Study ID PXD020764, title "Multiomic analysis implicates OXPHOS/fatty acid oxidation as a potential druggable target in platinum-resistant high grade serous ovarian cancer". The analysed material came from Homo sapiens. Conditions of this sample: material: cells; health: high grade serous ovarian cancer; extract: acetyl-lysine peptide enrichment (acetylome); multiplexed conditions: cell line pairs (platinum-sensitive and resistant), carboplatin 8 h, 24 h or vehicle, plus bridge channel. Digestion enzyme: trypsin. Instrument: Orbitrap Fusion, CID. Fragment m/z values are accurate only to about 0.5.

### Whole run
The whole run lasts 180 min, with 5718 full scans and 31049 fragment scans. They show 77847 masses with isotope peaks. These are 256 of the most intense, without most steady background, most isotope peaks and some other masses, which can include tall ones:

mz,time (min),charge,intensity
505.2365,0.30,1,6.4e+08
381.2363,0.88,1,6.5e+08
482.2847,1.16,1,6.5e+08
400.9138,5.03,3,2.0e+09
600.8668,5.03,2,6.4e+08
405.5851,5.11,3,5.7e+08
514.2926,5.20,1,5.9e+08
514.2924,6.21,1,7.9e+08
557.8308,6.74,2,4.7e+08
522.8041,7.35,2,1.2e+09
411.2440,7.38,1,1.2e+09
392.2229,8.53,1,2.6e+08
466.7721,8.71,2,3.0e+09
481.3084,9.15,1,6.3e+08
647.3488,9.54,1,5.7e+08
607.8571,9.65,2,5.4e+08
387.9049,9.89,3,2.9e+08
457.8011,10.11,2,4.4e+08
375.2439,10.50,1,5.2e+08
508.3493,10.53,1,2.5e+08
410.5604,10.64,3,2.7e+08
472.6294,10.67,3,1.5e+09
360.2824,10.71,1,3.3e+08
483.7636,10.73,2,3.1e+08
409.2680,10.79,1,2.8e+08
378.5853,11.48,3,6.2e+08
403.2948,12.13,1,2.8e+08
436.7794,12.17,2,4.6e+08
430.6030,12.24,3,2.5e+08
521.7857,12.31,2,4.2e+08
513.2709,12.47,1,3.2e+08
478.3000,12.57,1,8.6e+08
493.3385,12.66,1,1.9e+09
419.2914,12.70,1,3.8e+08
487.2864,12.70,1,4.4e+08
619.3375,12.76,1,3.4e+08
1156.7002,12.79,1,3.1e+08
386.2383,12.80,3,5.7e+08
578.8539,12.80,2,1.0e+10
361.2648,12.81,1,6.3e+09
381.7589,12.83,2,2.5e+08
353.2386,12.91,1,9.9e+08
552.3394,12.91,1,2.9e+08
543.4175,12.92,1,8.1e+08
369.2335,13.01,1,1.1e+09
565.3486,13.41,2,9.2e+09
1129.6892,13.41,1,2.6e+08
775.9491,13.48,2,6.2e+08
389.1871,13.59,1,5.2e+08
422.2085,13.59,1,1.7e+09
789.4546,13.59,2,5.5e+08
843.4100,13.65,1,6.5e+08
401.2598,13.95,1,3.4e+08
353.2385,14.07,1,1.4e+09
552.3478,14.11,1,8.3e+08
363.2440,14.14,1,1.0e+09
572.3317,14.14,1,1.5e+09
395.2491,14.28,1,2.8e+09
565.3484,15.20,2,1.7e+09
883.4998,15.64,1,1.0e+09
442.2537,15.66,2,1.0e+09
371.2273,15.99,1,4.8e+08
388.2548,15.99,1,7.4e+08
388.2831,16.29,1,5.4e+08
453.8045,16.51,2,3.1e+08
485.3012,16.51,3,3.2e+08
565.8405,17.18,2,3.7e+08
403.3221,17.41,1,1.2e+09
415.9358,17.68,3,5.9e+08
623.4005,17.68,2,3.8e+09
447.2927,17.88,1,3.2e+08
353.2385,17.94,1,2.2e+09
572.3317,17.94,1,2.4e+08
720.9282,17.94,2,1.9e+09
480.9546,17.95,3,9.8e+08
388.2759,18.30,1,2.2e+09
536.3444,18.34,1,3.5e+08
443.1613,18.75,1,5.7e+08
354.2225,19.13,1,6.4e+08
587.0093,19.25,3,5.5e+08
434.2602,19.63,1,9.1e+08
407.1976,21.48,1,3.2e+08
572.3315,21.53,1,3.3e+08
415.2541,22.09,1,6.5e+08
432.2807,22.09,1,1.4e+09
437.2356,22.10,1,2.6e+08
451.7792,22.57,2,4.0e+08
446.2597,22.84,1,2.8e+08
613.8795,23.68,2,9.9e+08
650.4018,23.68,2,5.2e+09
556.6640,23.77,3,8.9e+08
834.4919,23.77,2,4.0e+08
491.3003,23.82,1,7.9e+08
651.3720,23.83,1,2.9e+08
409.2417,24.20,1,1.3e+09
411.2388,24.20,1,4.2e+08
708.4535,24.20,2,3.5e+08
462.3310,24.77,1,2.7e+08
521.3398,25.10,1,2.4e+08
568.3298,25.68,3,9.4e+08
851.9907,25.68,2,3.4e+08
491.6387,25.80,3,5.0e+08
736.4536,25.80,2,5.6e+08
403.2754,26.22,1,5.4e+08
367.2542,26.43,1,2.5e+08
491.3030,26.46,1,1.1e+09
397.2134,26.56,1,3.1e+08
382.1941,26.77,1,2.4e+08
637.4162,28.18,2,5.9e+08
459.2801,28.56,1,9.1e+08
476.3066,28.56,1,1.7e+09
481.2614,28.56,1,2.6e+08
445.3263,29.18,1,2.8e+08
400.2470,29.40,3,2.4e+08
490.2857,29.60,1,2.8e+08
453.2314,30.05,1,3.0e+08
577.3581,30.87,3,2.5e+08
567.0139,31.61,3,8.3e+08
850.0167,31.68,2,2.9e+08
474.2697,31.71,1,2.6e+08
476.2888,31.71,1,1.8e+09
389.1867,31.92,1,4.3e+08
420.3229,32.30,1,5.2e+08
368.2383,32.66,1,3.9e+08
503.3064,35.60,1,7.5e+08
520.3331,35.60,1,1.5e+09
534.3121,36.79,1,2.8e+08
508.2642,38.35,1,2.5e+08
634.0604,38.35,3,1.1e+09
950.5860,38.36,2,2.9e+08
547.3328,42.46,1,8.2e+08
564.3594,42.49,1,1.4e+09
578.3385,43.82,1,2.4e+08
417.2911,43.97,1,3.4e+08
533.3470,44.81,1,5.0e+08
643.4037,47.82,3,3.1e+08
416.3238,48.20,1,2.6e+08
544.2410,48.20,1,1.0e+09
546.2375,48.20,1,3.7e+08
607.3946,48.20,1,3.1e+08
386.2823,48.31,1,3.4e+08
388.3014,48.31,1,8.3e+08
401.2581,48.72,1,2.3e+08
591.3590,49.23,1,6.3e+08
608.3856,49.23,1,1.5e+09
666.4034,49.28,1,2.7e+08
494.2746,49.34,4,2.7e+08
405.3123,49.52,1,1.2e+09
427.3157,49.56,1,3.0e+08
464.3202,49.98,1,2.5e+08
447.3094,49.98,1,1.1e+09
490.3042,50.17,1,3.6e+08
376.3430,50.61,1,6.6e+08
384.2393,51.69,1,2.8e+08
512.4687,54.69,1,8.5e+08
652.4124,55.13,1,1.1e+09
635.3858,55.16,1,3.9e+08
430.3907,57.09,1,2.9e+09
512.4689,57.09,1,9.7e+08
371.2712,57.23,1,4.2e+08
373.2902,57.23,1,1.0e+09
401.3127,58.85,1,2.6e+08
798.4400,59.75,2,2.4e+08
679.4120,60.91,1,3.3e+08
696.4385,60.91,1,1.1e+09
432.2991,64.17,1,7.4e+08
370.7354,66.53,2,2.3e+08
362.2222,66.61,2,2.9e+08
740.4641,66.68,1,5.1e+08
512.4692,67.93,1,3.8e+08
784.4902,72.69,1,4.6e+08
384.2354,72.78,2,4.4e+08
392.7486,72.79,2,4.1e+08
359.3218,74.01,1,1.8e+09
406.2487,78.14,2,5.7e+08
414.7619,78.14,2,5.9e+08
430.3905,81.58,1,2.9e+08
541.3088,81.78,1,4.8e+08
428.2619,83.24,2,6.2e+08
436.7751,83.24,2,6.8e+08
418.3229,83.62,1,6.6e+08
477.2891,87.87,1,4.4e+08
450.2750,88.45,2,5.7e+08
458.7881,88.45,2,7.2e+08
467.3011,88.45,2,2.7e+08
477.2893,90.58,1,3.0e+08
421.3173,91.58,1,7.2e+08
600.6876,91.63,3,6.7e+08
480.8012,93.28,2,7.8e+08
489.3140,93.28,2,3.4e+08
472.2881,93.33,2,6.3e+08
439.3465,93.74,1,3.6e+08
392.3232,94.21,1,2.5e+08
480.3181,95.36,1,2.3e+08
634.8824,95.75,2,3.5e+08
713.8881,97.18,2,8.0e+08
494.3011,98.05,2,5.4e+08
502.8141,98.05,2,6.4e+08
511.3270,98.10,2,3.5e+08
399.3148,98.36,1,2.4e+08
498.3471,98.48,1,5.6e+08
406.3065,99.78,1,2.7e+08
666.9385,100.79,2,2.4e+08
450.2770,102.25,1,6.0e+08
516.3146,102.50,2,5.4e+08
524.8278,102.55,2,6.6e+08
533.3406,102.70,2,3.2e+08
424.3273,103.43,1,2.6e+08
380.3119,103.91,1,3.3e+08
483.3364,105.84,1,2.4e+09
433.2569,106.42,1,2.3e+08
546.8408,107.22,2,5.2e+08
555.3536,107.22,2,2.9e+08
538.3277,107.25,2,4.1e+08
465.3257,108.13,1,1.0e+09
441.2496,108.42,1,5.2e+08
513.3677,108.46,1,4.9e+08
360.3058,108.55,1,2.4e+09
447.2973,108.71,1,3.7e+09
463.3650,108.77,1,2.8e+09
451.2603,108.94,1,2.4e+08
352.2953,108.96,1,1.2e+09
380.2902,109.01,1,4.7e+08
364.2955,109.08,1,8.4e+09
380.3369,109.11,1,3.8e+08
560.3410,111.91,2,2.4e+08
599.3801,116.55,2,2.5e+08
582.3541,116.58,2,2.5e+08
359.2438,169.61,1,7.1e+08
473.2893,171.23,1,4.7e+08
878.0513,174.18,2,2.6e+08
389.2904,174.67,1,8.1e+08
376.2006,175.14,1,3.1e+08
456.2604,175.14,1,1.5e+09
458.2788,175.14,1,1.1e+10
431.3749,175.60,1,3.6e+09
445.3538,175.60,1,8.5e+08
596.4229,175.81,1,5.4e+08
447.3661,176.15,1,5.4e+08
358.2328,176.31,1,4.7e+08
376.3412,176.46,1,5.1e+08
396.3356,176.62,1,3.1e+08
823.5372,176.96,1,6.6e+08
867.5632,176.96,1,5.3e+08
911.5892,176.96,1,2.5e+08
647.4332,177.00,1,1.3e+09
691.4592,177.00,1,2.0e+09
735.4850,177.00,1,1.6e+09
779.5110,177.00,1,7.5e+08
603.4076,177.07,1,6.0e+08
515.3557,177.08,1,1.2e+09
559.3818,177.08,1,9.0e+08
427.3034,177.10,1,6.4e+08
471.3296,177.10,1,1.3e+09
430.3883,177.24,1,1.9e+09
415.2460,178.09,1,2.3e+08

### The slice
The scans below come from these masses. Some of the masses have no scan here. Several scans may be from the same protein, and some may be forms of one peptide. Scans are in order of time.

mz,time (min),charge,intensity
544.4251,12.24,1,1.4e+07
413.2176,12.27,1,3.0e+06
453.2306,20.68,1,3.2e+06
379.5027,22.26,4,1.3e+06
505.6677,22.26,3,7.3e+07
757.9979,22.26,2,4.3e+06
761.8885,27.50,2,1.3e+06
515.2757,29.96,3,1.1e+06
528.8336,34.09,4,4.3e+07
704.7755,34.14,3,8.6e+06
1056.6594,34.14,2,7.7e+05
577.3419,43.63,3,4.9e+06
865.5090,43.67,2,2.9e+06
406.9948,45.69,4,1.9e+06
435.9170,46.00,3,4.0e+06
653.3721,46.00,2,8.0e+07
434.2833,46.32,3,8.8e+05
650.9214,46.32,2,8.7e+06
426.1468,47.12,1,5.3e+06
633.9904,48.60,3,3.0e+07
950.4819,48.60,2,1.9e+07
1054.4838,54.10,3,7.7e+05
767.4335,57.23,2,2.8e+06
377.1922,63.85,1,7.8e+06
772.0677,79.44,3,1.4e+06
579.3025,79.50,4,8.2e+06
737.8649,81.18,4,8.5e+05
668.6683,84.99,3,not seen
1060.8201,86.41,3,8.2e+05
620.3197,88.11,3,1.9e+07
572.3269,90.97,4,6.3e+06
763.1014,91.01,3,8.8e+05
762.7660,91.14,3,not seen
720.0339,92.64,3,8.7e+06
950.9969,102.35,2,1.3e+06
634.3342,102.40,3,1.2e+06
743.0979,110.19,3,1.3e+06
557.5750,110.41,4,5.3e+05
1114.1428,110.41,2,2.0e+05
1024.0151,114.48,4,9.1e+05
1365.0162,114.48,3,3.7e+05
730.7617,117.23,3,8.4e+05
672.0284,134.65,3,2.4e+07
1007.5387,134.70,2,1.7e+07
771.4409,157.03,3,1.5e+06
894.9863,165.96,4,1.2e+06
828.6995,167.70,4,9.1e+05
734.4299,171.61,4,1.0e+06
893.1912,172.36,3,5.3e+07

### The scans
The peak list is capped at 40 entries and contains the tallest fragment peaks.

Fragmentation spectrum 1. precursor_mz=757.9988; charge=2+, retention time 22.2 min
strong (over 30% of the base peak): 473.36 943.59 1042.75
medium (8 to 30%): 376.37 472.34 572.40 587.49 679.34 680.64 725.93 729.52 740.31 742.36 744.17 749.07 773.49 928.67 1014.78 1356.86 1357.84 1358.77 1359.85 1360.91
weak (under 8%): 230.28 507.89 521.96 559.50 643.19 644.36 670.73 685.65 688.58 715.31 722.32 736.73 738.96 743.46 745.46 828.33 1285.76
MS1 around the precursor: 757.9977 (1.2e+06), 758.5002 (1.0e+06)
Explained peaks: 376.37 [y1+ +K[TMT6plex]]; 473.36 [y2+ +P]; 572.40 [y3+ +V]; 742.36 [y4+ +K[Acetyl]]; 928.67 [y6+ +GE]; 587.49 [b1+ +[TMT6plex]-K[TMT6plex]]; 644.36 [b2+ +G]; 773.49 [b3+ +E]; 943.59 [b4+ +K[Acetyl]]; 472.34 [b4++]; 1042.75 [b5+ +V]; 521.96 [b5++]; 559.50 [a1+]; 745.46 [a3+]; 1014.78 [a5+]; 749.07 [precursor-H2O++]; 743.46 [y4+ M+1]
Putative peptide: [TMT6plex]-K[TMT6plex]GEK[Acetyl]VPK[TMT6plex]
Posterior probability: 99%

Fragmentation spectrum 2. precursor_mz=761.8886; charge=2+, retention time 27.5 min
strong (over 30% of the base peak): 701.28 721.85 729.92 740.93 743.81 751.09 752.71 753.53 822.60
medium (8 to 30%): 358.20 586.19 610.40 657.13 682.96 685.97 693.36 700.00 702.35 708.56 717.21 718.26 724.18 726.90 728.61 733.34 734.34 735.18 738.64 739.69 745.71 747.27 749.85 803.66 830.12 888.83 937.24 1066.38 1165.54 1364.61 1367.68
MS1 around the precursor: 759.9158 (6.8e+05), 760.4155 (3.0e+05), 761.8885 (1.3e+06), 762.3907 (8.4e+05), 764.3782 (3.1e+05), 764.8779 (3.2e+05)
Explained peaks: 693.36 [y5+]; 822.60 [y6+ +E]; 937.24 [y7+ +D]; 1066.38 [y8+ +E]; 1165.54 [y9+ +V]; 358.20 [b1+ +[TMT6plex]-Q]; 586.19 [b3+ +VE]; 701.28 [b4+ +D]; 830.12 [b5+ +E]; 752.71 [precursor-H2O++]; 702.35 [b4+ M+1]
Putative peptide: [TMT6plex]-QVEDEK[Acetyl]NSFR
Posterior probability: 99%

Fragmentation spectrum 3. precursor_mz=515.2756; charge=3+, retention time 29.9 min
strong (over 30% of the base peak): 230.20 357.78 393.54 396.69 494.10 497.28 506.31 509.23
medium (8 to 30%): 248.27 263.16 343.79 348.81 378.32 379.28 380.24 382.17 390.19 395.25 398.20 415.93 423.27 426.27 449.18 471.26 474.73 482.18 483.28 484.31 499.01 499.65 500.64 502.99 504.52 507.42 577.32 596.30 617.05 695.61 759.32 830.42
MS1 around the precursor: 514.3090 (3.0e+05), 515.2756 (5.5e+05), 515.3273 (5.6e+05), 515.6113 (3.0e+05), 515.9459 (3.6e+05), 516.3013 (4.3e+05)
Explained peaks: 449.18 [y3+ +HHR]; 596.30 [y4+ +F]; 759.32 [y5+ +Y]; 380.24 [y5++]; 830.42 [y6+ +A]; 415.93 [y6++]; 577.32 [b3+ +[TMT6plex]-IFS]; 357.78 [b4++ +H]; 393.54 [b5++ +A]; 474.73 [b6++ +Y]; 617.05 [b8++ +FH]; 509.23 [precursor-H2O+++]
Putative peptide: [TMT6plex]-IFSHAYFHHR
Posterior probability: 99%

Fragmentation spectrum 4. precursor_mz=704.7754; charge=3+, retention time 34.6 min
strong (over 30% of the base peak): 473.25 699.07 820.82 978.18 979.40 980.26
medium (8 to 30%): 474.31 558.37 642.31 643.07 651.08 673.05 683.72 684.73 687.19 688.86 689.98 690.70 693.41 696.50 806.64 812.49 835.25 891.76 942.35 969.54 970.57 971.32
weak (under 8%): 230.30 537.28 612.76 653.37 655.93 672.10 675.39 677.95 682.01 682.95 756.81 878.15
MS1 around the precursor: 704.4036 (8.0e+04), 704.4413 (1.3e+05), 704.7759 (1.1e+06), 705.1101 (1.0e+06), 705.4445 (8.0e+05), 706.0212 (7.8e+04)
Explained peaks: 473.25 [y2+ +PK[TMT6plex]]; 812.49 [y5+ +PLE]; 612.76 [y9++]; 835.25 [y11++ +SK[TMT6plex]]; 891.76 [y12++ +I]; 558.37 [b6++]; 651.08 [b8++ +GQ]; 820.82 [b11++ +PLE]; 690.70 [b9-H2O++]; 699.07 [precursor-H2O+++]; 474.31 [y2+ M+1]
Putative peptide: [TMT6plex]-TISK[TMT6plex]ARGQPLEPK[TMT6plex]
Posterior probability: 99%

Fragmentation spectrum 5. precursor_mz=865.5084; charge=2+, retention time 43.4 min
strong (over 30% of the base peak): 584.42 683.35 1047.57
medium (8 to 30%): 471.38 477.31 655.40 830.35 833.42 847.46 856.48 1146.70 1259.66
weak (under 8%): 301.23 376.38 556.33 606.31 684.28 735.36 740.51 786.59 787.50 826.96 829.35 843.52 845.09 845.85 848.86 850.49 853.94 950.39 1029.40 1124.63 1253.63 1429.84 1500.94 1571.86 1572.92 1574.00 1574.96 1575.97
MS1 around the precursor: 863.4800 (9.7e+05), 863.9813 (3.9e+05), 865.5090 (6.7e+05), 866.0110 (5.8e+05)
Explained peaks: 376.38 [y1+ +K[TMT6plex]]; 477.31 [y2+ +T]; 606.31 [y3+ +E]; 735.36 [y4+ +E]; 950.39 [y6+ +SQ]; 1047.57 [y7+ +P]; 1146.70 [y8+ +V]; 1259.66 [y9+ +L]; 1429.84 [y10+ +K[Acetyl]]; 301.23 [b1+ +[TMT6plex]-A]; 471.38 [b2+ +K[Acetyl]]; 584.42 [b3+ +L]; 683.35 [b4+ +V]; 1124.63 [b8+]; 1253.63 [b9+ +E]; 1029.40 [y7-H2O+]; 850.49 [b6-NH3+]; 556.33 [a3+]; 655.40 [a4+]; 856.48 [precursor-H2O++]; 684.28 [b4+ M+1]
Putative peptide: [TMT6plex]-AK[Acetyl]LVPSQEETK[TMT6plex]
Posterior probability: 99%

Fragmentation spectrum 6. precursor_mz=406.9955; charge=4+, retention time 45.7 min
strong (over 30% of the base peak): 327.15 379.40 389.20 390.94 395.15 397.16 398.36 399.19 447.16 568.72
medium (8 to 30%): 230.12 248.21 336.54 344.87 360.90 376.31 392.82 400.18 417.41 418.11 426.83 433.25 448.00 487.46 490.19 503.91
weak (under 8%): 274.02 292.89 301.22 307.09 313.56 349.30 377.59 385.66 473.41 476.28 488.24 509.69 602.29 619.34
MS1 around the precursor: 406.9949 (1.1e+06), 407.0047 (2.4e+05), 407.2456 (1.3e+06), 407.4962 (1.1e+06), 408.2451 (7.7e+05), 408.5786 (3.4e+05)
Explained peaks: 376.31 [y1+ +K[TMT6plex]]; 433.25 [y2+ +G]; 349.30 [a1+]; 490.19 [y3+ or b2+]; 568.72 [y8++ or b7++]
Putative peptide: [TMT6plex]-M[Oxidation]LPK[Acetyl]HLQGGK[TMT6plex]
Posterior probability: 60%

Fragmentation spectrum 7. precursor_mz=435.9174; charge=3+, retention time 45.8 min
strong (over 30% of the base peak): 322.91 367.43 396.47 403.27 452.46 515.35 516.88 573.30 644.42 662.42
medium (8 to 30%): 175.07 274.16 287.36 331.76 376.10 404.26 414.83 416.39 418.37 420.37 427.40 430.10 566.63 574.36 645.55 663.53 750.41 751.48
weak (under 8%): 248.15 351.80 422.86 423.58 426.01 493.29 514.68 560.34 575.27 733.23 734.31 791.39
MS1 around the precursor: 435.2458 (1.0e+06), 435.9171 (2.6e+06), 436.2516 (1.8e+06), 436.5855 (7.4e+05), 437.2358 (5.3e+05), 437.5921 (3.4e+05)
Explained peaks: 175.07 [y1+ +R]; 274.16 [y2+ +V]; 403.27 [y3+ +E]; 573.30 [y4+ +K[Acetyl]]; 287.36 [y4++]; 644.42 [y5+ +A]; 322.91 [y5++]; 791.39 [y6+ +F]; 396.47 [y6++]; 416.39 [b2+ +[TMT6plex]-EG]; 515.35 [b3+ +V]; 662.42 [b4+ +F]; 331.76 [b4++]; 367.43 [b5++ +A]; 452.46 [b6++ +K[Acetyl]]; 516.88 [b7++ +E]; 566.63 [b8++ +V]; 430.10 [precursor-H2O+++]; 404.26 [y3+ M+1]; 574.36 [y4+ M+1]; 645.55 [y5+ M+1]; 663.53 [b4+ M+1]
Putative peptide: [TMT6plex]-EGVFAK[Acetyl]EVR
Posterior probability: 99%

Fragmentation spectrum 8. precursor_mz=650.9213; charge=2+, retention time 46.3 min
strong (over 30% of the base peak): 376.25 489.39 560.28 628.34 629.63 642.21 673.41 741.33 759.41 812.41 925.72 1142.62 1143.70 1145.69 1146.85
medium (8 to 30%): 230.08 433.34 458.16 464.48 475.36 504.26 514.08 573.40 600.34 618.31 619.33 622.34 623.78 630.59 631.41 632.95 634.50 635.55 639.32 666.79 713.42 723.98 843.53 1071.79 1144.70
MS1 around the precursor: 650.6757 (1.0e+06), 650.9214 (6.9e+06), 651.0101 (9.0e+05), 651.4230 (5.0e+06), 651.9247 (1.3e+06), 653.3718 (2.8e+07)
Explained peaks: 376.25 [y1+ +K[TMT6plex]]; 489.39 [y2+ +L]; 560.28 [y3+ +A]; 673.41 [y4+ +L]; 843.53 [y5+ +K[Acetyl]]; 458.16 [b3+ +[TMT6plex]-GGN]; 628.34 [b4+ +K[Acetyl]]; 741.33 [b5+ +L]; 812.41 [b6+ +A]; 600.34 [a4+]; 713.42 [a5+]; 642.21 [precursor-H2O++]
Putative peptide: [TMT6plex]-GGNK[Acetyl]LALK[TMT6plex]
Posterior probability: 99%

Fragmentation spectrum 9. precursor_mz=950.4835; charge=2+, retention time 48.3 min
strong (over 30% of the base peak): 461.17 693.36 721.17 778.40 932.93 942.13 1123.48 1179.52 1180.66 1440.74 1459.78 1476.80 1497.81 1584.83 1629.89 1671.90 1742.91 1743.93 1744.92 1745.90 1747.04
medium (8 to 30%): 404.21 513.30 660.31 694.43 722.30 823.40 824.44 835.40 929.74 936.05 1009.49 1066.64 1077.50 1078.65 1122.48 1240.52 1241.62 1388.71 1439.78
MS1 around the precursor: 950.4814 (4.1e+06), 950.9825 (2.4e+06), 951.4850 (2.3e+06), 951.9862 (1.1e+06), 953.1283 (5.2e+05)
Explained peaks: 513.30 [y4+]; 660.31 [y5+ +F]; 823.40 [y6+ +Y]; 1122.48 [y10+]; 1179.52 [y11+ +G]; 1439.78 [y13+ +PY]; 404.21 [b2+ +[TMT6plex]-SS]; 461.17 [b3+ +G]; 721.17 [b5+ +PY]; 778.40 [b6+ +G]; 835.40 [b7+ +G]; 1077.50 [b10+ +GGQ]; 1240.52 [b11+ +Y]; 693.36 [a5+]; 722.30 [b5+ M+1]
Putative peptide: [TMT6plex]-SSGPYGGGGQYFAK[Acetyl]PR
Posterior probability: 99%

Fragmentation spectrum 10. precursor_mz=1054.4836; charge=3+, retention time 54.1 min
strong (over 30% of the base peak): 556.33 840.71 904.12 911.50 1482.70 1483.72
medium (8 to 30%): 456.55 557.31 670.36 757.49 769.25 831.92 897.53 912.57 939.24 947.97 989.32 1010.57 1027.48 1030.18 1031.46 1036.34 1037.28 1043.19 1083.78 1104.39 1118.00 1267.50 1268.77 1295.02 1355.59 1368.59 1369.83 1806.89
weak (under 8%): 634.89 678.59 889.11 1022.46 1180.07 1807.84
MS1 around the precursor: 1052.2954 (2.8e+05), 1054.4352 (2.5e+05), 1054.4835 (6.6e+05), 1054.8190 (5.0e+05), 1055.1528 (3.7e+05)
Explained peaks: 556.33 [y4+]; 670.36 [y5+ +N]; 757.49 [y6+ +S]; 911.50 [y8+ +PG]; 456.55 [y8++]; 1268.77 [y12+]; 634.89 [y12++]; 1355.59 [y13+ +S]; 678.59 [y13++]; 840.71 [y16++ +PNL]; 897.53 [y17++ +N]; 1180.07 [y21++]; 989.32 [b6+]; 1104.39 [b7+ +D]; 1267.50 [b8+ +Y]; 1368.59 [b9+ +T]; 1482.70 [b10+ +N]; 1806.89 [b13+ +PNL]; 904.12 [b13++]; 1031.46 [b16-H2O++ or b16-NH3++]; 557.31 [y4+ M+1]; 912.57 [y8+ M+1]; 1483.72 [b10+ M+1]; 1807.84 [b13+ M+1]
Putative peptide: [TMT6plex]-NDQDTWDYTNPNLSGQGDPGSNPNK[Acetyl]R
Posterior probability: 99%

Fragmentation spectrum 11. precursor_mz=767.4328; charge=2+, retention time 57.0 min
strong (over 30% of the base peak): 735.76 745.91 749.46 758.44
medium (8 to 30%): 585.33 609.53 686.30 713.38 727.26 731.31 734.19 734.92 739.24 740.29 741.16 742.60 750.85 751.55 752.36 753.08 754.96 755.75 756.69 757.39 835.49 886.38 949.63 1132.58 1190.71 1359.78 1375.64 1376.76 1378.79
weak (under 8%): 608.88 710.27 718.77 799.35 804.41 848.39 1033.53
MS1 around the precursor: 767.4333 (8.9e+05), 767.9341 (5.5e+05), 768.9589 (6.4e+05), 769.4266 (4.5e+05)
Explained peaks: 735.76 [y6+]; 848.39 [y7+ +L]; 949.63 [y8+ +T]; 1190.71 [y11+ +PGS]; 585.33 [b5+]; 686.30 [b6+ +T]; 799.35 [b7+ +L]; 886.38 [b8+ +S]; 1033.53 [b9+ +F]; 1132.58 [b10+ +V]; 1359.78 [b12+ +GK[Acetyl]]; 758.44 [precursor-H2O++]
Putative peptide: [TMT6plex]-GGPGSTLSFVGK[Acetyl]R
Posterior probability: 99%

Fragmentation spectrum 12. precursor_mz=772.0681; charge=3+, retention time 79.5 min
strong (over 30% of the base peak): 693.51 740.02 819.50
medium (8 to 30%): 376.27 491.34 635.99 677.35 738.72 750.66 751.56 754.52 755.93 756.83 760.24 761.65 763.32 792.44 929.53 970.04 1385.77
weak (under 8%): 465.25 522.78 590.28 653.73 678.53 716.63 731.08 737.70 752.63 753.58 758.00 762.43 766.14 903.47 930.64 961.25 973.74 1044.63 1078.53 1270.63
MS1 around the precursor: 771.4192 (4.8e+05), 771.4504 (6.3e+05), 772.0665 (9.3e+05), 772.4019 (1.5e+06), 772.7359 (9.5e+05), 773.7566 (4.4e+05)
Explained peaks: 376.27 [y1+ +K[TMT6plex]]; 491.34 [y2+ +D]; 677.35 [y4+ +SV]; 792.44 [y5+ +D]; 929.53 [y6+ +H]; 465.25 [y6++]; 1044.63 [y7+ +D]; 522.78 [y7++]; 653.73 [y9++ +FD]; 1270.63 [b9+]; 635.99 [b9++]; 1385.77 [b10+ +D]; 693.51 [b10++]; 761.65 [b11++ +H]; 819.50 [b12++ +D]; 970.04 [b15++ +SVD]; 903.47 [b14-H2O++]; 766.14 [precursor-H2O+++]; 678.53 [y4+ M+1]; 930.64 [y6+ M+1]
Putative peptide: [TMT6plex]-RGFAFVTFDDHDSVDK[TMT6plex]
Posterior probability: 99%

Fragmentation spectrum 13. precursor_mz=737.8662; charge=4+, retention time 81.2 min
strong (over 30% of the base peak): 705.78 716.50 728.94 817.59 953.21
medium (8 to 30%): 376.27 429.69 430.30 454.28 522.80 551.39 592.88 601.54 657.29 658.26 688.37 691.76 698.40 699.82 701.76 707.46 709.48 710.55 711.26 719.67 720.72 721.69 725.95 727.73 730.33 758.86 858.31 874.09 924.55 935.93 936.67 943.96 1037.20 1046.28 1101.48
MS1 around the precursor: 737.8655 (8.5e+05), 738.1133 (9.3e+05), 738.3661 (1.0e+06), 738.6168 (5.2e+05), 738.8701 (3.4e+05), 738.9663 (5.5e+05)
Explained peaks: 657.29 [y5+]; 709.48 [y11++]; 817.59 [y13++ +TD]; 874.09 [y14++ +L]; 924.55 [y15++ +T]; 953.21 [y16++ +G]; 1046.28 [y17++ +W]; 454.28 [b2+ +[TMT6plex]-SH]; 730.33 [b4+ +FE]; 858.31 [b5+ +Q]; 429.69 [b5++]; 522.80 [b6++ +W]; 1101.48 [b7+ +G]; 551.39 [b7++]
Putative peptide: [TMT6plex]-SHFEQWGTLTDC[Carbamidomethyl]VVMRDPNTK[Acetyl]R
Posterior probability: 99%

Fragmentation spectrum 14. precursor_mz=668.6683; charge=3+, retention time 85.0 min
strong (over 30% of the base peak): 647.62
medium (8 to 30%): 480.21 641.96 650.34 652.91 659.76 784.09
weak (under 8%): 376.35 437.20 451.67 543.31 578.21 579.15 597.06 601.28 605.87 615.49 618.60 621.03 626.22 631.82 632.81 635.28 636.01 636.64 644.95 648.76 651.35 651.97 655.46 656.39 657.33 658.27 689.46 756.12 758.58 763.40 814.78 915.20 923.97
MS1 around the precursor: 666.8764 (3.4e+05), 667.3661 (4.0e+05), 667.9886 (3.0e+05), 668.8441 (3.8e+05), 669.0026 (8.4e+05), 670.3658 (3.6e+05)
Explained peaks: no ion series assigned
Putative peptide: unknown

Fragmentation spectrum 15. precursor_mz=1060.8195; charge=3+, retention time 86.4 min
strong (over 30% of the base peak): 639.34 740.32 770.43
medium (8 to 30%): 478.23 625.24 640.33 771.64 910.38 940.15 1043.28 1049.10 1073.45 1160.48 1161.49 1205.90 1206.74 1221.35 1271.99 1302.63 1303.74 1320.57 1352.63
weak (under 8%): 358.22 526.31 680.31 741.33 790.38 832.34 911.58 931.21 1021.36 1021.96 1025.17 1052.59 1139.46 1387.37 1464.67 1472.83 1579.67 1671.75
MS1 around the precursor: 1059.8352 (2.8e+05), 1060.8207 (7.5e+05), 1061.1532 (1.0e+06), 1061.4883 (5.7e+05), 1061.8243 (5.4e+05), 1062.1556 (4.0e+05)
Explained peaks: 478.23 [y4+]; 625.24 [y5+ +F]; 740.32 [y6+ +D]; 910.38 [y7+ +K[Acetyl]]; 1073.45 [y8+ +Y]; 1160.48 [y9+ +S]; 1320.57 [y10+ +C[Carbamidomethyl]]; 1464.67 [y12+ +GS]; 1579.67 [y13+ +D]; 790.38 [y13++]; 940.15 [y16++ +GLE]; 1021.36 [y17++ +Y]; 1205.90 [y21++]; 1271.99 [y22++ +M]; 358.22 [b1+ +[TMT6plex]-Q]; 526.31 [b3+ +PA]; 639.34 [b4+ +I]; 770.43 [b5+ +M]; 1052.59 [b8+ +PGQ]; 1139.46 [b9+ +S]; 1302.63 [b10+ +Y]; 680.31 [b11++ +G]; 1472.83 [b12+ +L]; 1221.35 [b20++]; 640.33 [b4+ M+1]; 741.33 [y6+ M+1]; 1161.49 [y9+ M+1]; 1303.74 [b10+ M+1]
Putative peptide: [TMT6plex]-QPAIMPGQSYGLEDGSC[Carbamidomethyl]SYK[Acetyl]DFSESR
Posterior probability: 99%

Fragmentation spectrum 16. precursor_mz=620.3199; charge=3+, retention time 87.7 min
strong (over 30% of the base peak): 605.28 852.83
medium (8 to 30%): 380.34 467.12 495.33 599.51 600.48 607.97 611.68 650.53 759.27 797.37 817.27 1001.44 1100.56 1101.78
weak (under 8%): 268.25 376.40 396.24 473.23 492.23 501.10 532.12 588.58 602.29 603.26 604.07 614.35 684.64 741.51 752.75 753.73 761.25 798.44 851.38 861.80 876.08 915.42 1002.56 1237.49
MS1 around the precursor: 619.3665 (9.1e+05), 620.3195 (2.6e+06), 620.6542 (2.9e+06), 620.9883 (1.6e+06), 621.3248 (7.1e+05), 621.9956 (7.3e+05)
Explained peaks: 759.27 [y6+]; 380.34 [y6++]; 915.42 [y8+ +GV]; 605.28 [y10++ +FF]; 495.33 [y13+++ +DAS]; 492.23 [b2+ +[TMT6plex]-FD]; 797.37 [b5+ +ASF]; 1001.44 [b7+ +FG]; 1100.56 [b8+ +V]; 1237.49 [b9+ +H]; 752.75 [b11++ +PK[Acetyl]]; 817.27 [b12++ +Q]; 852.83 [b13++ +A]; 614.35 [precursor-H2O+++]; 798.44 [b5+ M+1]; 1002.56 [b7+ M+1]
Putative peptide: [TMT6plex]-FDASFFGVHPK[Acetyl]QAH
Posterior probability: 99%

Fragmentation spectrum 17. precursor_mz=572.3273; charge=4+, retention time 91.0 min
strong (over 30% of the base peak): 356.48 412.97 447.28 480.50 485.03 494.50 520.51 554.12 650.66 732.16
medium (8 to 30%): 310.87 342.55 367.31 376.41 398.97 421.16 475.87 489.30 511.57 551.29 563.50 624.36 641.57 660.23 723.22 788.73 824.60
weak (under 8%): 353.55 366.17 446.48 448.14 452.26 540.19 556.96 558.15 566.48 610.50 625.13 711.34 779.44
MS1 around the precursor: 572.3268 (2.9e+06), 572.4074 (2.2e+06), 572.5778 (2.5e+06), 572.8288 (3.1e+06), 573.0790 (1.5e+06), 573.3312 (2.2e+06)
Explained peaks: 376.41 [y1+ +K[TMT6plex]]; 489.30 [y2+ +L]; 485.03 [y7++]; 520.51 [y8++ +A]; 650.66 [y10++ +FI]; 732.16 [y11++ +Y]; 788.73 [y12++ +L]; 480.50 [b2+ +[TMT6plex]-IH]; 551.29 [b3+ +A]; 711.34 [b4+ +C[Carbamidomethyl]]; 356.48 [b4++]; 824.60 [b5+ +L]; 412.97 [b5++]; 494.50 [b6++ +Y]; 624.36 [b8++ +FI]; 660.23 [b9++ +A]; 511.57 [y8-H2O++]; 641.57 [y10-H2O++]; 452.26 [a2+]
Putative peptide: [TMT6plex]-IHAC[Carbamidomethyl]LYFIAPTGHSLK[TMT6plex]
Posterior probability: 99%

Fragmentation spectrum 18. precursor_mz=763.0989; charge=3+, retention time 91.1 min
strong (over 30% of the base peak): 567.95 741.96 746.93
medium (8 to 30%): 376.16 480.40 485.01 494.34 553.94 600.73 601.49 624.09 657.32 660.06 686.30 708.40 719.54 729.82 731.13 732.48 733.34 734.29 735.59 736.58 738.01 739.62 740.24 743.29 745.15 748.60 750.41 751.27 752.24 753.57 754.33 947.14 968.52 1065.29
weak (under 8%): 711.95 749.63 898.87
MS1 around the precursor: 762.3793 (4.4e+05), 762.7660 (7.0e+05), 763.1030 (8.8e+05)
Explained peaks: 376.16 [y1+ +K[TMT6plex]]; 968.52 [y7+]; 485.01 [y7++]; 480.40 [b2+ +[TMT6plex]-IH]; 494.34 [b6++]; 567.95 [b7++ +F]; 660.06 [b9++ +IA]; 708.40 [b10++ +P]; 947.14 [b15-H2O++]
Putative peptide: [TMT6plex]-IHAC[Carbamidomethyl]LYFIAPTGHSLK[TMT6plex] picked at isotope +1
Posterior probability: 45%

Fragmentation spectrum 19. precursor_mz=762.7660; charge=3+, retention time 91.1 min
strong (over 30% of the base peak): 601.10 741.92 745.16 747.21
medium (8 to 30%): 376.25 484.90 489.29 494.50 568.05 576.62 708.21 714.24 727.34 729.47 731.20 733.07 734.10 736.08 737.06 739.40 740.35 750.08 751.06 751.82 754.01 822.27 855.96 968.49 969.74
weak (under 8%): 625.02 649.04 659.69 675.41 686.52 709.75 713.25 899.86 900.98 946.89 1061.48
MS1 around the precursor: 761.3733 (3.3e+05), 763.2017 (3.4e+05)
Same neutral mass as scan 17, at another charge and at about the same time. Recurring here: that scan's b6++, y1+, y2+ and y7++.
Explained peaks: 376.25 [y1+ +K[TMT6plex]]; 489.29 [y2+ +L]; 713.25 [y4+ +HS]; 968.49 [y7+ +PTG]; 484.90 [y7++]; 649.04 [y15+++]; 494.50 [b6++]; 659.69 [b9++ +FIA]; 708.21 [b10++ +P]; 855.96 [b13++ +TGH]; 899.86 [b14++ +S]; 750.08 [b11-H2O++]; 946.89 [b15-H2O++]; 568.05 [b7++ or y9-H2O++]
Putative peptide: [TMT6plex]-IHAC[Carbamidomethyl]LYFIAPTGHSLK[TMT6plex]
Posterior probability: 99%

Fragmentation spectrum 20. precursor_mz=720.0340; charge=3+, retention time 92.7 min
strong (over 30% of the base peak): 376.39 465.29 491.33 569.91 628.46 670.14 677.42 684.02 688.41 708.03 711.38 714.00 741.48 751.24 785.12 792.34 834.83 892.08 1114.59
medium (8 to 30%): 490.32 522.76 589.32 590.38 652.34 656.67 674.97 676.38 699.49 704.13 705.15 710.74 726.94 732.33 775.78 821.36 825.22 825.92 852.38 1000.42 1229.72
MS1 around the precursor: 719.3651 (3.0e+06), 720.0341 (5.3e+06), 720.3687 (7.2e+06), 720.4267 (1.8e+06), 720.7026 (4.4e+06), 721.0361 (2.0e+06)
Relative to scan 12, the neutral mass is about 156.10 Da lighter. Shared peaks include that scan's y1+, y2+, y4+, y5+, y6++ and y7++. Shifted by that mass, divided by the ion's charge: that scan's b9+ to 1114.59 (b8+ here), b10+ to 1229.72 (b9+ here), b11++ to 684.02 (b10++ here), b12++ to 741.48 (b11++ here), b15++ to 892.08 (b14++ here).
Explained peaks: 376.39 [y1+ +K[TMT6plex]]; 491.33 [y2+ +D]; 590.38 [y3+ +V]; 677.42 [y4+ +S]; 792.34 [y5+ +D]; 465.29 [y6++ +H]; 522.76 [y7++ +D]; 704.13 [y10++ +TFD]; 652.34 [b4+]; 852.38 [b6+ +VT]; 1114.59 [b8+ +FD]; 1229.72 [b9+ +D]; 684.02 [b10++ +H]; 741.48 [b11++ +D]; 785.12 [b12++ +S]; 834.83 [b13++ +V]; 892.08 [b14++ +D]; 674.97 [b10-H2O++]; 732.33 [b11-H2O++]; 775.78 [b12-H2O++]; 714.00 [precursor-H2O+++]
Putative peptide: [TMT6plex]-GFAFVTFDDHDSVDK[TMT6plex]
Posterior probability: 99%

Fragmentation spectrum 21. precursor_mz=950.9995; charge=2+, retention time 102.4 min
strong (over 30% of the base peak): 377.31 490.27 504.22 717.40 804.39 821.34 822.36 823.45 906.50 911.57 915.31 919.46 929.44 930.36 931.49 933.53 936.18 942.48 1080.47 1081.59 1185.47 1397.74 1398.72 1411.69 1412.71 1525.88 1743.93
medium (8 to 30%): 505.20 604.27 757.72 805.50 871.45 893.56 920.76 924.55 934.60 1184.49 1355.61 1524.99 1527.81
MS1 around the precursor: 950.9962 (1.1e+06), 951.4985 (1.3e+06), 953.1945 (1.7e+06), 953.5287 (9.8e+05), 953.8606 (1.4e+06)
Explained peaks: 504.22 [y4+]; 821.34 [y7+ +TTD]; 1184.49 [y10+ +SFE]; 1411.69 [y13+ +GGL]; 377.31 [b1+ +[TMT6plex]-F]; 490.27 [b2+ +I]; 604.27 [b4+ +GG]; 717.40 [b5+ +L]; 804.39 [b6+ +S]; 1080.47 [b8+ +FE]; 1397.74 [b11+ +TTD]; 933.53 [b7-H2O+]; 505.20 [y4+ M+1]; 805.50 [b6+ M+1]; 934.60 [b7-H2O+ M+1]
Putative peptide: [TMT6plex]-FIGGLSFETTDESLR
Posterior probability: 99%

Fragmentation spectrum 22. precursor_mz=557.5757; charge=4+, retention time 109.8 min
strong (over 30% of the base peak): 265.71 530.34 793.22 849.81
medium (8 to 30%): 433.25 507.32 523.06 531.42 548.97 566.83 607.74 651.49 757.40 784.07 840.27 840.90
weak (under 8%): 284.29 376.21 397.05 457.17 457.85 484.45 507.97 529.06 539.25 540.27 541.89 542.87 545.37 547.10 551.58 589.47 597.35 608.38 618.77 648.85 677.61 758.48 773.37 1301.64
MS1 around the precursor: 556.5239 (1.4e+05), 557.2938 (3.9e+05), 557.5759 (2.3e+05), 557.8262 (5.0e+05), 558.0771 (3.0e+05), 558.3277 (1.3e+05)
Explained peaks: 376.21 [y1+ +K[TMT6plex]]; 433.25 [y2+ +G]; 530.34 [y3+ +P]; 265.71 [y3++]; 507.32 [y8++]; 648.85 [y10++ +K[Acetyl]L]; 677.61 [y11++ +G]; 547.10 [y14+++ +LAT]; 589.47 [b3+ +[TMT6plex]-DIM]; 773.37 [b5+ +LA]; 551.58 [b8++ +TGK[Acetyl]]; 607.74 [b9++ +L]; 1301.64 [b10+ +S]; 651.49 [b10++]; 757.40 [b12++ +PD]; 793.22 [b13++ +A]; 849.81 [b14++ +I]; 784.07 [b13-H2O++]; 840.90 [b14-NH3++ or b14-H2O++]; 531.42 [y3+ M+1]
Putative peptide: [TMT6plex]-DIMLATGK[Acetyl]LSPDAIPGK[TMT6plex]
Posterior probability: 99%

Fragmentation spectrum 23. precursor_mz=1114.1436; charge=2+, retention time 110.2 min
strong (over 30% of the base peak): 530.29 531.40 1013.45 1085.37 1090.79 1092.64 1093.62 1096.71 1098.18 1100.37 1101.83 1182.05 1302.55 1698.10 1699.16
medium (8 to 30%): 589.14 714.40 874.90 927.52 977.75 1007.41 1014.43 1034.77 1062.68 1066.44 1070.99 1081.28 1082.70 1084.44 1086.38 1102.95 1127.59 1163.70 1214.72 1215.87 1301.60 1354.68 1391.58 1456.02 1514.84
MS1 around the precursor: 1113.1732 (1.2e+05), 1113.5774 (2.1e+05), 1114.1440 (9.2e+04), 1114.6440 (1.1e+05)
The same neutral mass as scan 22, in a different charge state and at about the same time. Recurring here: scan 22's b3+, b10+ and y3+.
Explained peaks: 530.29 [y3+ +PGK[TMT6plex]]; 714.40 [y5+ +AI]; 1013.45 [y8+ +SPD]; 589.14 [b3+ +[TMT6plex]-DIM]; 1214.72 [b9+]; 1301.60 [b10+ +S]; 1698.10 [b14+]; 1084.44 [b8-NH3+]; 531.40 [y3+ M+1]; 1014.43 [y8+ M+1]
Putative peptide: [TMT6plex]-DIMLATGK[Acetyl]LSPDAIPGK[TMT6plex]
Posterior probability: 90%

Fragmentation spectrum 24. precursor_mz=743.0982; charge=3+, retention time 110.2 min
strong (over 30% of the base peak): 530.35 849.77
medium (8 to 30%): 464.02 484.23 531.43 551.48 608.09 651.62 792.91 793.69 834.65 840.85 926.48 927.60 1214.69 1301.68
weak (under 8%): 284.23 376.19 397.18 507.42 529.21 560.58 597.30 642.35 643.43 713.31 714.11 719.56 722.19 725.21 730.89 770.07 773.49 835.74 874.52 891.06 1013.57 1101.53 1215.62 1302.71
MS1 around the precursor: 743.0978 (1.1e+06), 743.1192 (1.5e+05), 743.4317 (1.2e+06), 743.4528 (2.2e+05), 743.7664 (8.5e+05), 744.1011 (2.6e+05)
The same neutral mass as scan 23, at another charge and at about the same time. The peaks in common include that scan's b9+, b10+, y3+ and y8+.
Explained peaks: 376.19 [y1+ +K[TMT6plex]]; 530.35 [y3+ +PG]; 643.43 [y4+ +I]; 926.48 [y7+ +PDA]; 464.02 [y7++]; 1013.57 [y8+ +S]; 507.42 [y8++]; 773.49 [b5+]; 874.52 [b6+ +T]; 1101.53 [b8+ +GK[Acetyl]]; 551.48 [b8++]; 1214.69 [b9+ +L]; 608.09 [b9++]; 1301.68 [b10+ +S]; 651.62 [b10++]; 792.91 [b13++ +PDA]; 849.77 [b14++ +I]; 642.35 [b10-H2O++]; 840.85 [b14-H2O++ or b14-NH3++]; 531.43 [y3+ M+1]; 927.60 [y7+ M+1]; 1215.62 [b9+ M+1]; 1302.71 [b10+ M+1]
Putative peptide: [TMT6plex]-DIMLATGK[Acetyl]LSPDAIPGK[TMT6plex]
Posterior probability: 99%

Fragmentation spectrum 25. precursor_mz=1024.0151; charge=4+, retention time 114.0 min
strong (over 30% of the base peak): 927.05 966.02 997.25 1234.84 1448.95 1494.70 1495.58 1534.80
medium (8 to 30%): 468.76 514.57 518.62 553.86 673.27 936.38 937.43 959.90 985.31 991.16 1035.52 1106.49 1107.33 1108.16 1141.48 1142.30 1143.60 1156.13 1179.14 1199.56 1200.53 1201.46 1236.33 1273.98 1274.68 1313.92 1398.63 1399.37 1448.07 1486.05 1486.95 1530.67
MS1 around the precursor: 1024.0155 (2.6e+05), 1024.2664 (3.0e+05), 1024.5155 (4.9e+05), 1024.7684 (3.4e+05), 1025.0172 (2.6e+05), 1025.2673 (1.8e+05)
Explained peaks: 673.27 [y6+]; 1199.56 [y11+]; 997.25 [y19++]; 1494.70 [y27++]; 936.38 [b7+]; 468.76 [b7++]; 1035.52 [b8+ +V]; 1106.49 [b9+ +A]; 553.86 [b9++]; 1398.63 [b24++]; 1448.07 [b25++ +V]
Putative peptide: [TMT6plex]-SLYQSAGVAPESFEYIEAHGTGTK[Acetyl]VGDPQELNGITR
Posterior probability: 90%

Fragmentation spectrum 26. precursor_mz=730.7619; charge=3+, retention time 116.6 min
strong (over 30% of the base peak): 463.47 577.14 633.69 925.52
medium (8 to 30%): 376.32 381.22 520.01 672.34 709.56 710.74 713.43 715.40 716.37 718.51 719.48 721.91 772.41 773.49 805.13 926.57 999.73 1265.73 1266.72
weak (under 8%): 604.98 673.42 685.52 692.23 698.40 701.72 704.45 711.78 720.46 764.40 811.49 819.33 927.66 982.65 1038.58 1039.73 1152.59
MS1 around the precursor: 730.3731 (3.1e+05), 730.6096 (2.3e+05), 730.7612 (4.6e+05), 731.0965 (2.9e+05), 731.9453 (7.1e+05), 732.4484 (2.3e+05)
Explained peaks: 672.34 [y6+]; 925.52 [y9+ +PVG]; 463.47 [y9++]; 1038.58 [y10+ +I]; 520.01 [y10++]; 604.98 [y11++ +K[Acetyl]]; 772.41 [b6+]; 982.65 [b8+ +PI]; 1152.59 [b9+ +K[Acetyl]]; 577.14 [b9++]; 1265.73 [b10+ +I]; 633.69 [b10++]; 811.49 [y8-NH3+]; 999.73 [b18-H2O++]; 773.49 [b6+ M+1]; 926.57 [y9+ M+1]; 1039.73 [y10+ M+1]; 1266.72 [b10+ M+1]
Putative peptide: [TMT6plex]-VLDSGAPIK[Acetyl]IPVGPETLGR
Posterior probability: 90%

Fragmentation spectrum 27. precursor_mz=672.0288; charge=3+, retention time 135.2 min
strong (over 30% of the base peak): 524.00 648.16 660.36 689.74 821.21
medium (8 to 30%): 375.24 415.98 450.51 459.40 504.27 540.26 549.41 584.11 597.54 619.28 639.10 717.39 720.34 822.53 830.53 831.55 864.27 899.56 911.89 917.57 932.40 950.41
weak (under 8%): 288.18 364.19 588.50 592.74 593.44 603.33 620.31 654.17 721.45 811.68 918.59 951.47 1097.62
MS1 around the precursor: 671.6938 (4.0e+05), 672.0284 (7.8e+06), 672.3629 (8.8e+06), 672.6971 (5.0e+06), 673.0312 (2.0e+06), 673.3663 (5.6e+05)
Compared with scan 21, the neutral mass is about 113.08 Da heavier. The peaks in common include scan 21's y4+ and y7+. Shifted by that mass: scan 21's b2+ to 603.33 (b3+ here), b4+ to 717.39 (b5+ here), b5+ to 830.53 (b6+ here), b6+ to 917.57 (b7+ here).
Explained peaks: 288.18 [y2+ +LR]; 375.24 [y3+ +S]; 504.27 [y4+ +E]; 619.28 [y5+ +D]; 720.34 [y6+ +T]; 821.21 [y7+ +T]; 950.41 [y8+ +E]; 1097.62 [y9+ +F]; 549.41 [y9++]; 592.74 [y10++ +S]; 603.33 [b3+ +[TMT6plex]-LFI]; 660.36 [b4+ +G]; 717.39 [b5+ +G]; 830.53 [b6+ +L]; 415.98 [b6++]; 917.57 [b7+ +S]; 459.40 [b7++]; 597.54 [b9++ +FE]; 648.16 [b10++ +T]; 864.27 [b14++]; 932.40 [y8-H2O+]; 540.26 [y9-H2O++]; 899.56 [b7-H2O+]; 524.00 [b8-H2O++]; 588.50 [b9-H2O++]; 639.10 [b10-H2O++]; 689.74 [b11-H2O++]; 620.31 [y5+ M+1]; 721.45 [y6+ M+1]; 831.55 [b6+ M+1]; 918.59 [b7+ M+1]; 951.47 [y8+ M+1]
Putative peptide: [TMT6plex]-LFIGGLSFETTDESLR
Posterior probability: 99%

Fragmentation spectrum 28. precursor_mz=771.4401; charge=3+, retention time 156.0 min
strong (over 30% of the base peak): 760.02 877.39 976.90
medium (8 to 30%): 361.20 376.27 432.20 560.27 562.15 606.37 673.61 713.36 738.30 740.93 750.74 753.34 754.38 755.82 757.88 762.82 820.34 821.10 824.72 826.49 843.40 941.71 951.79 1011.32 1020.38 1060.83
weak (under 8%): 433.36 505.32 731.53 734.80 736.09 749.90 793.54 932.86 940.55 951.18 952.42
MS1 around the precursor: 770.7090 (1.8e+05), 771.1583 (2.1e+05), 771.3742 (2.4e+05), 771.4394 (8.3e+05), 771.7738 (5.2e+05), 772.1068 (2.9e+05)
Explained peaks: 361.20 [y3+ +SVR]; 432.20 [y4+ +A]; 560.27 [y5+ +Q]; 843.40 [y7+ +K[Acetyl]L]; 713.36 [b5+]; 826.49 [b6+ +L]; 940.55 [b7+ +N]; 606.37 [b10++ +SLA]; 820.34 [b13++ +EEK[Acetyl]]; 877.39 [b14++ +L]; 976.90 [b16++ +QA]; 1020.38 [b17++ +S]; 433.36 [y4+ M+1]
Putative peptide: [TMT6plex]-GVDLVLNSLAEEK[Acetyl]LQASVR
Posterior probability: 99%

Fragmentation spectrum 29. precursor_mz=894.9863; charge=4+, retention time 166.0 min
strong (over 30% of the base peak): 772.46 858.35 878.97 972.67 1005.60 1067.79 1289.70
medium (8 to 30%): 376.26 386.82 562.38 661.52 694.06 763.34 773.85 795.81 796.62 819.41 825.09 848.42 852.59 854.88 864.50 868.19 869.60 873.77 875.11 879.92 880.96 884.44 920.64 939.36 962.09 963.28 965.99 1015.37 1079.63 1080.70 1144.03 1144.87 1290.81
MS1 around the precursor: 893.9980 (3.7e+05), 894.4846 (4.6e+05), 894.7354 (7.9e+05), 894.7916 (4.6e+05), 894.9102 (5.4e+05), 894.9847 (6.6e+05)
Explained peaks: 376.26 [y1+ +K[TMT6plex]]; 772.46 [y4+ +PEK[Acetyl]]; 386.82 [y4++]; 1144.03 [y18++]; 763.34 [y18+++]; 869.60 [b5+]; 1079.63 [b7+ +PL]; 1289.70 [b9+ +PL]; 694.06 [b10++ +P]; 864.50 [b13++ +PED]; 884.44 [y5-NH3+]; 1080.70 [b7+ M+1]; 1290.81 [b9+ M+1]
Putative peptide: [TMT6plex]-AYYLEPLPLPPEDEEPPAPTLLEPEK[Acetyl]K[TMT6plex] picked at isotope +1
Posterior probability: 60%

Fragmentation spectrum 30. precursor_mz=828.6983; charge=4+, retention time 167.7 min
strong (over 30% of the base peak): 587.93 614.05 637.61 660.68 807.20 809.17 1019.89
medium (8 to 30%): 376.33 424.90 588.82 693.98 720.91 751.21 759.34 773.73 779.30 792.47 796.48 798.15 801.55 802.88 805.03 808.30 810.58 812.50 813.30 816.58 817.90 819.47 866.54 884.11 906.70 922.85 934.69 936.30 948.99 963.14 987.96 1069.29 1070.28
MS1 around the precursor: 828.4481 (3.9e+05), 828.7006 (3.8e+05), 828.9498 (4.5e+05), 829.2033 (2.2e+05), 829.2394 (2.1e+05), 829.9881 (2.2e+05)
Explained peaks: 376.33 [y1+ +K[TMT6plex]]; 424.90 [y5++]; 587.93 [y8++ +PDN]; 637.61 [y9++ +V]; 693.98 [y10++ +I]; 779.30 [y12++ +GL]; 936.30 [y14++ +WQ]; 614.05 [b9++]; 906.70 [b14++]; 963.14 [b15++ +L]; 1019.89 [b16++ +I]; 1069.29 [b17++ +V]; 805.03 [b12-H2O++]
Putative peptide: [TMT6plex]-NIQVDEANLLTWQGLIVPDNPPYDK[TMT6plex] picked at isotope +1
Posterior probability: 70%

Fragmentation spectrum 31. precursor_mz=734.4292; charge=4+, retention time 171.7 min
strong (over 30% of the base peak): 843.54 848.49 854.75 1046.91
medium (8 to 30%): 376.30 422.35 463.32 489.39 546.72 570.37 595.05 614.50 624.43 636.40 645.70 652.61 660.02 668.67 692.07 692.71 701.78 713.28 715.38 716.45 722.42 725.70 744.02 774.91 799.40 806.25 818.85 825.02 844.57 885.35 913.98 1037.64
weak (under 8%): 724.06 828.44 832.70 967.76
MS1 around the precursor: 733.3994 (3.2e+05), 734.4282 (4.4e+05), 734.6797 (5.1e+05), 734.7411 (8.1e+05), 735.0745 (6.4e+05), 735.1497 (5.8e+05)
Explained peaks: 376.30 [y1+ +K[TMT6plex]]; 463.32 [y2+ +S]; 843.54 [y5+ +PLK[Acetyl]]; 422.35 [y5++]; 614.50 [y9++]; 716.45 [b2+ +[TMT6plex]-K[TMT6plex]E]; 652.61 [b7++]; 854.75 [b10++ +FWA]; 967.76 [b12++ +PE]; 1046.91 [b14++ +SA]; 825.02 [b17+++ +PLK[Acetyl]]; 1037.64 [b14-H2O++]; 844.57 [y5+ M+1]
Putative peptide: [TMT6plex]-K[TMT6plex]EDLVFIFWAPESAPLK[Acetyl]SK[TMT6plex]
Posterior probability: 99%

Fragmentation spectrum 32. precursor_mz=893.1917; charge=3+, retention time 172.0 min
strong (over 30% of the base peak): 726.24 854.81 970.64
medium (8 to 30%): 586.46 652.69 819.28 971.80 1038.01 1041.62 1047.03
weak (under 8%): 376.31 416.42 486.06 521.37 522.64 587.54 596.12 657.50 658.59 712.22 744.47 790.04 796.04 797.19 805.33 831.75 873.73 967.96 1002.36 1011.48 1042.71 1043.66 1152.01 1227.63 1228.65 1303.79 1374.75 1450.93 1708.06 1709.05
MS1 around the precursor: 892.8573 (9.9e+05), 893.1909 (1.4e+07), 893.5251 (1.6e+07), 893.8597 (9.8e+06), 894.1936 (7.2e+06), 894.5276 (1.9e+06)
Against scan 31, this peptide measures about 257.13 Da lighter. Shared peaks include scan 31's b7++, b10++, b12++, b14++ and y1+. Shifted by that mass, divided by the ion's charge: that scan's y5+ to 586.46 (y3+ here), y9++ to 486.06 (y7++ here).
Explained peaks: 376.31 [y1+ +K[TMT6plex]]; 586.46 [y3+ +PL]; 657.50 [y4+ +A]; 970.64 [y7+ +PES]; 486.06 [y7++]; 1041.62 [y8+ +A]; 1227.63 [y9+ +W]; 1374.75 [y10+ +F]; 596.12 [b6++]; 652.69 [b7++ +I]; 1450.93 [b8+ +F]; 726.24 [b8++]; 819.28 [b9++ +W]; 1708.06 [b10+ +A]; 854.81 [b10++]; 967.96 [b12++ +PE]; 1011.48 [b13++ +S]; 1047.03 [b14++ +A]; 658.59 [y4+ M+1]; 971.80 [y7+ M+1]; 1042.71 [y8+ M+1]; 1228.65 [y9+ M+1]; 1709.05 [b10+ M+1]
Putative peptide: [TMT6plex]-K[TMT6plex]EDLVFIFWAPESAPLK[TMT6plex]
Posterior probability: 99%

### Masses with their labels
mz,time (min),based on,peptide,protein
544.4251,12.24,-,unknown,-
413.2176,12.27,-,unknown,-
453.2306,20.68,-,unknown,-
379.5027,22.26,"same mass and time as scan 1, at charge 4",[TMT6plex]-K[TMT6plex]GEK[Acetyl]VPK[TMT6plex],HMGN2
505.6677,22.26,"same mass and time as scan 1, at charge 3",[TMT6plex]-K[TMT6plex]GEK[Acetyl]VPK[TMT6plex],HMGN2
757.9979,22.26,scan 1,[TMT6plex]-K[TMT6plex]GEK[Acetyl]VPK[TMT6plex],HMGN2
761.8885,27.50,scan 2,[TMT6plex]-QVEDEK[Acetyl]NSFR,MYH9
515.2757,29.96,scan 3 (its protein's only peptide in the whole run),[TMT6plex]-IFSHAYFHHR,MOB4 (rests on one peptide)
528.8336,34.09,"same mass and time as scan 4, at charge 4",[TMT6plex]-TISK[TMT6plex]ARGQPLEPK[TMT6plex],-
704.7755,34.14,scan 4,[TMT6plex]-TISK[TMT6plex]ARGQPLEPK[TMT6plex],-
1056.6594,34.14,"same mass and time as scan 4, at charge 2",[TMT6plex]-TISK[TMT6plex]ARGQPLEPK[TMT6plex],-
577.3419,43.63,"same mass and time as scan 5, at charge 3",[TMT6plex]-AK[Acetyl]LVPSQEETK[TMT6plex],NASP
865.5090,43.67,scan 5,[TMT6plex]-AK[Acetyl]LVPSQEETK[TMT6plex],NASP
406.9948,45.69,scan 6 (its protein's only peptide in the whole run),[TMT6plex]-M[Oxidation]LPK[Acetyl]HLQGGK[TMT6plex] (uncertain),"SPATA31D1, if the peptide is right (rests on one peptide)"
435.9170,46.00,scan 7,[TMT6plex]-EGVFAK[Acetyl]EVR,FASN
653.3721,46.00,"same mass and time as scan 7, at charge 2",[TMT6plex]-EGVFAK[Acetyl]EVR,FASN
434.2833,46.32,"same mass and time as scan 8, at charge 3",[TMT6plex]-GGNK[Acetyl]LALK[TMT6plex],TRIR
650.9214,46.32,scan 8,[TMT6plex]-GGNK[Acetyl]LALK[TMT6plex],TRIR
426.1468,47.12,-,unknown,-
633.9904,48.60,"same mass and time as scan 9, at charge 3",[TMT6plex]-SSGPYGGGGQYFAK[Acetyl]PR,HNRNPA1
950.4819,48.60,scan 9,[TMT6plex]-SSGPYGGGGQYFAK[Acetyl]PR,HNRNPA1
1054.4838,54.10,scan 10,[TMT6plex]-NDQDTWDYTNPNLSGQGDPGSNPNK[Acetyl]R,HNRNPL
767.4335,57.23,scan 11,[TMT6plex]-GGPGSTLSFVGK[Acetyl]R,TRIR
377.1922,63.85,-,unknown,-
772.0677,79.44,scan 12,[TMT6plex]-RGFAFVTFDDHDSVDK[TMT6plex],HNRNPA1 (or a close relative)
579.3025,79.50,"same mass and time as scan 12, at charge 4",[TMT6plex]-RGFAFVTFDDHDSVDK[TMT6plex],HNRNPA1 (or a close relative)
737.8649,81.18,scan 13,[TMT6plex]-SHFEQWGTLTDC[Carbamidomethyl]VVMRDPNTK[Acetyl]R,HNRNPA1 (or a close relative)
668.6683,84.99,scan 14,unknown,-
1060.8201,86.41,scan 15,[TMT6plex]-QPAIMPGQSYGLEDGSC[Carbamidomethyl]SYK[Acetyl]DFSESR,HNRNPL
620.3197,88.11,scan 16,[TMT6plex]-FDASFFGVHPK[Acetyl]QAH,FASN
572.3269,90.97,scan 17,[TMT6plex]-IHAC[Carbamidomethyl]LYFIAPTGHSLK[TMT6plex],SEPTIN11
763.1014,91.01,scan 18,[TMT6plex]-IHAC[Carbamidomethyl]LYFIAPTGHSLK[TMT6plex] picked at isotope +1 (only a guess),"SEPTIN11, if the peptide is right"
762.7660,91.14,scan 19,[TMT6plex]-IHAC[Carbamidomethyl]LYFIAPTGHSLK[TMT6plex],SEPTIN11
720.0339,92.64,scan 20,[TMT6plex]-GFAFVTFDDHDSVDK[TMT6plex],HNRNPA1 (or a close relative)
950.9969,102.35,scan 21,[TMT6plex]-FIGGLSFETTDESLR,HNRNPA1 (or a close relative)
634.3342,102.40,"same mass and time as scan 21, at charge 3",[TMT6plex]-FIGGLSFETTDESLR,HNRNPA1 (or a close relative)
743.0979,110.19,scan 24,[TMT6plex]-DIMLATGK[Acetyl]LSPDAIPGK[TMT6plex],FASN
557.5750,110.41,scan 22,[TMT6plex]-DIMLATGK[Acetyl]LSPDAIPGK[TMT6plex],FASN
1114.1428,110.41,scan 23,[TMT6plex]-DIMLATGK[Acetyl]LSPDAIPGK[TMT6plex],FASN
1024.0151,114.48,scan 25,[TMT6plex]-SLYQSAGVAPESFEYIEAHGTGTK[Acetyl]VGDPQELNGITR,FASN
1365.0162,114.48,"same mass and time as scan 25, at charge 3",[TMT6plex]-SLYQSAGVAPESFEYIEAHGTGTK[Acetyl]VGDPQELNGITR,FASN
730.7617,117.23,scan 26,[TMT6plex]-VLDSGAPIK[Acetyl]IPVGPETLGR,ATP5F1B
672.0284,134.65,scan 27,[TMT6plex]-LFIGGLSFETTDESLR,HNRNPA1 (or a close relative)
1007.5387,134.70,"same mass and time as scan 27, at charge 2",[TMT6plex]-LFIGGLSFETTDESLR,HNRNPA1 (or a close relative)
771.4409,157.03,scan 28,[TMT6plex]-GVDLVLNSLAEEK[Acetyl]LQASVR,FASN
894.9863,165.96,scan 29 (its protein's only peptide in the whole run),[TMT6plex]-AYYLEPLPLPPEDEEPPAPTLLEPEK[Acetyl]K[TMT6plex] picked at isotope +1 (uncertain),"MED12, if the peptide is right (rests on one peptide)"
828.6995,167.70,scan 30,[TMT6plex]-NIQVDEANLLTWQGLIVPDNPPYDK[TMT6plex] picked at isotope +1 (uncertain),"UBE2L3, if the peptide is right"
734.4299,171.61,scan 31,[TMT6plex]-K[TMT6plex]EDLVFIFWAPESAPLK[Acetyl]SK[TMT6plex],CFL1 (or a close relative)
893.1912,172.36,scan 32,[TMT6plex]-K[TMT6plex]EDLVFIFWAPESAPLK[TMT6plex],CFL1 (or a close relative)

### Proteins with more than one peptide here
- Scans 7, 16, 22, 23, 24, 25 and 28: 5 peptides of Fatty acid synthase (FASN, P49327). These scans cover residues 60-73, 275-310, 668-676, 1575-1591 and 1740-1758 of its 2511 residues.
- Scans 8 and 11: 2 peptides of Telomerase RNA component interacting RNase (TRIR, Q9BQ61). These scans cover residues 107-119 and 121-128 of its 176 residues.
- Scans 9, 12, 13, 20, 21 and 27: 6 peptides of Heterogeneous nuclear ribonucleoprotein A1 (HNRNPA1, P09651). These scans cover residues 16-53, 146-161 and 337-352 of its 372 residues. 5 of the peptides could also come from a close relative.
- Scans 10 and 15: 2 peptides of Heterogeneous nuclear ribonucleoprotein L (HNRNPL, P14866). These scans cover residues 278-303 and 456-481 of its 589 residues.
- Scans 31 and 32: 2 peptides of Cofilin-1 (CFL1, P23528). These scans cover residues 96-114 of its 166 residues. Each could also come from a close relative.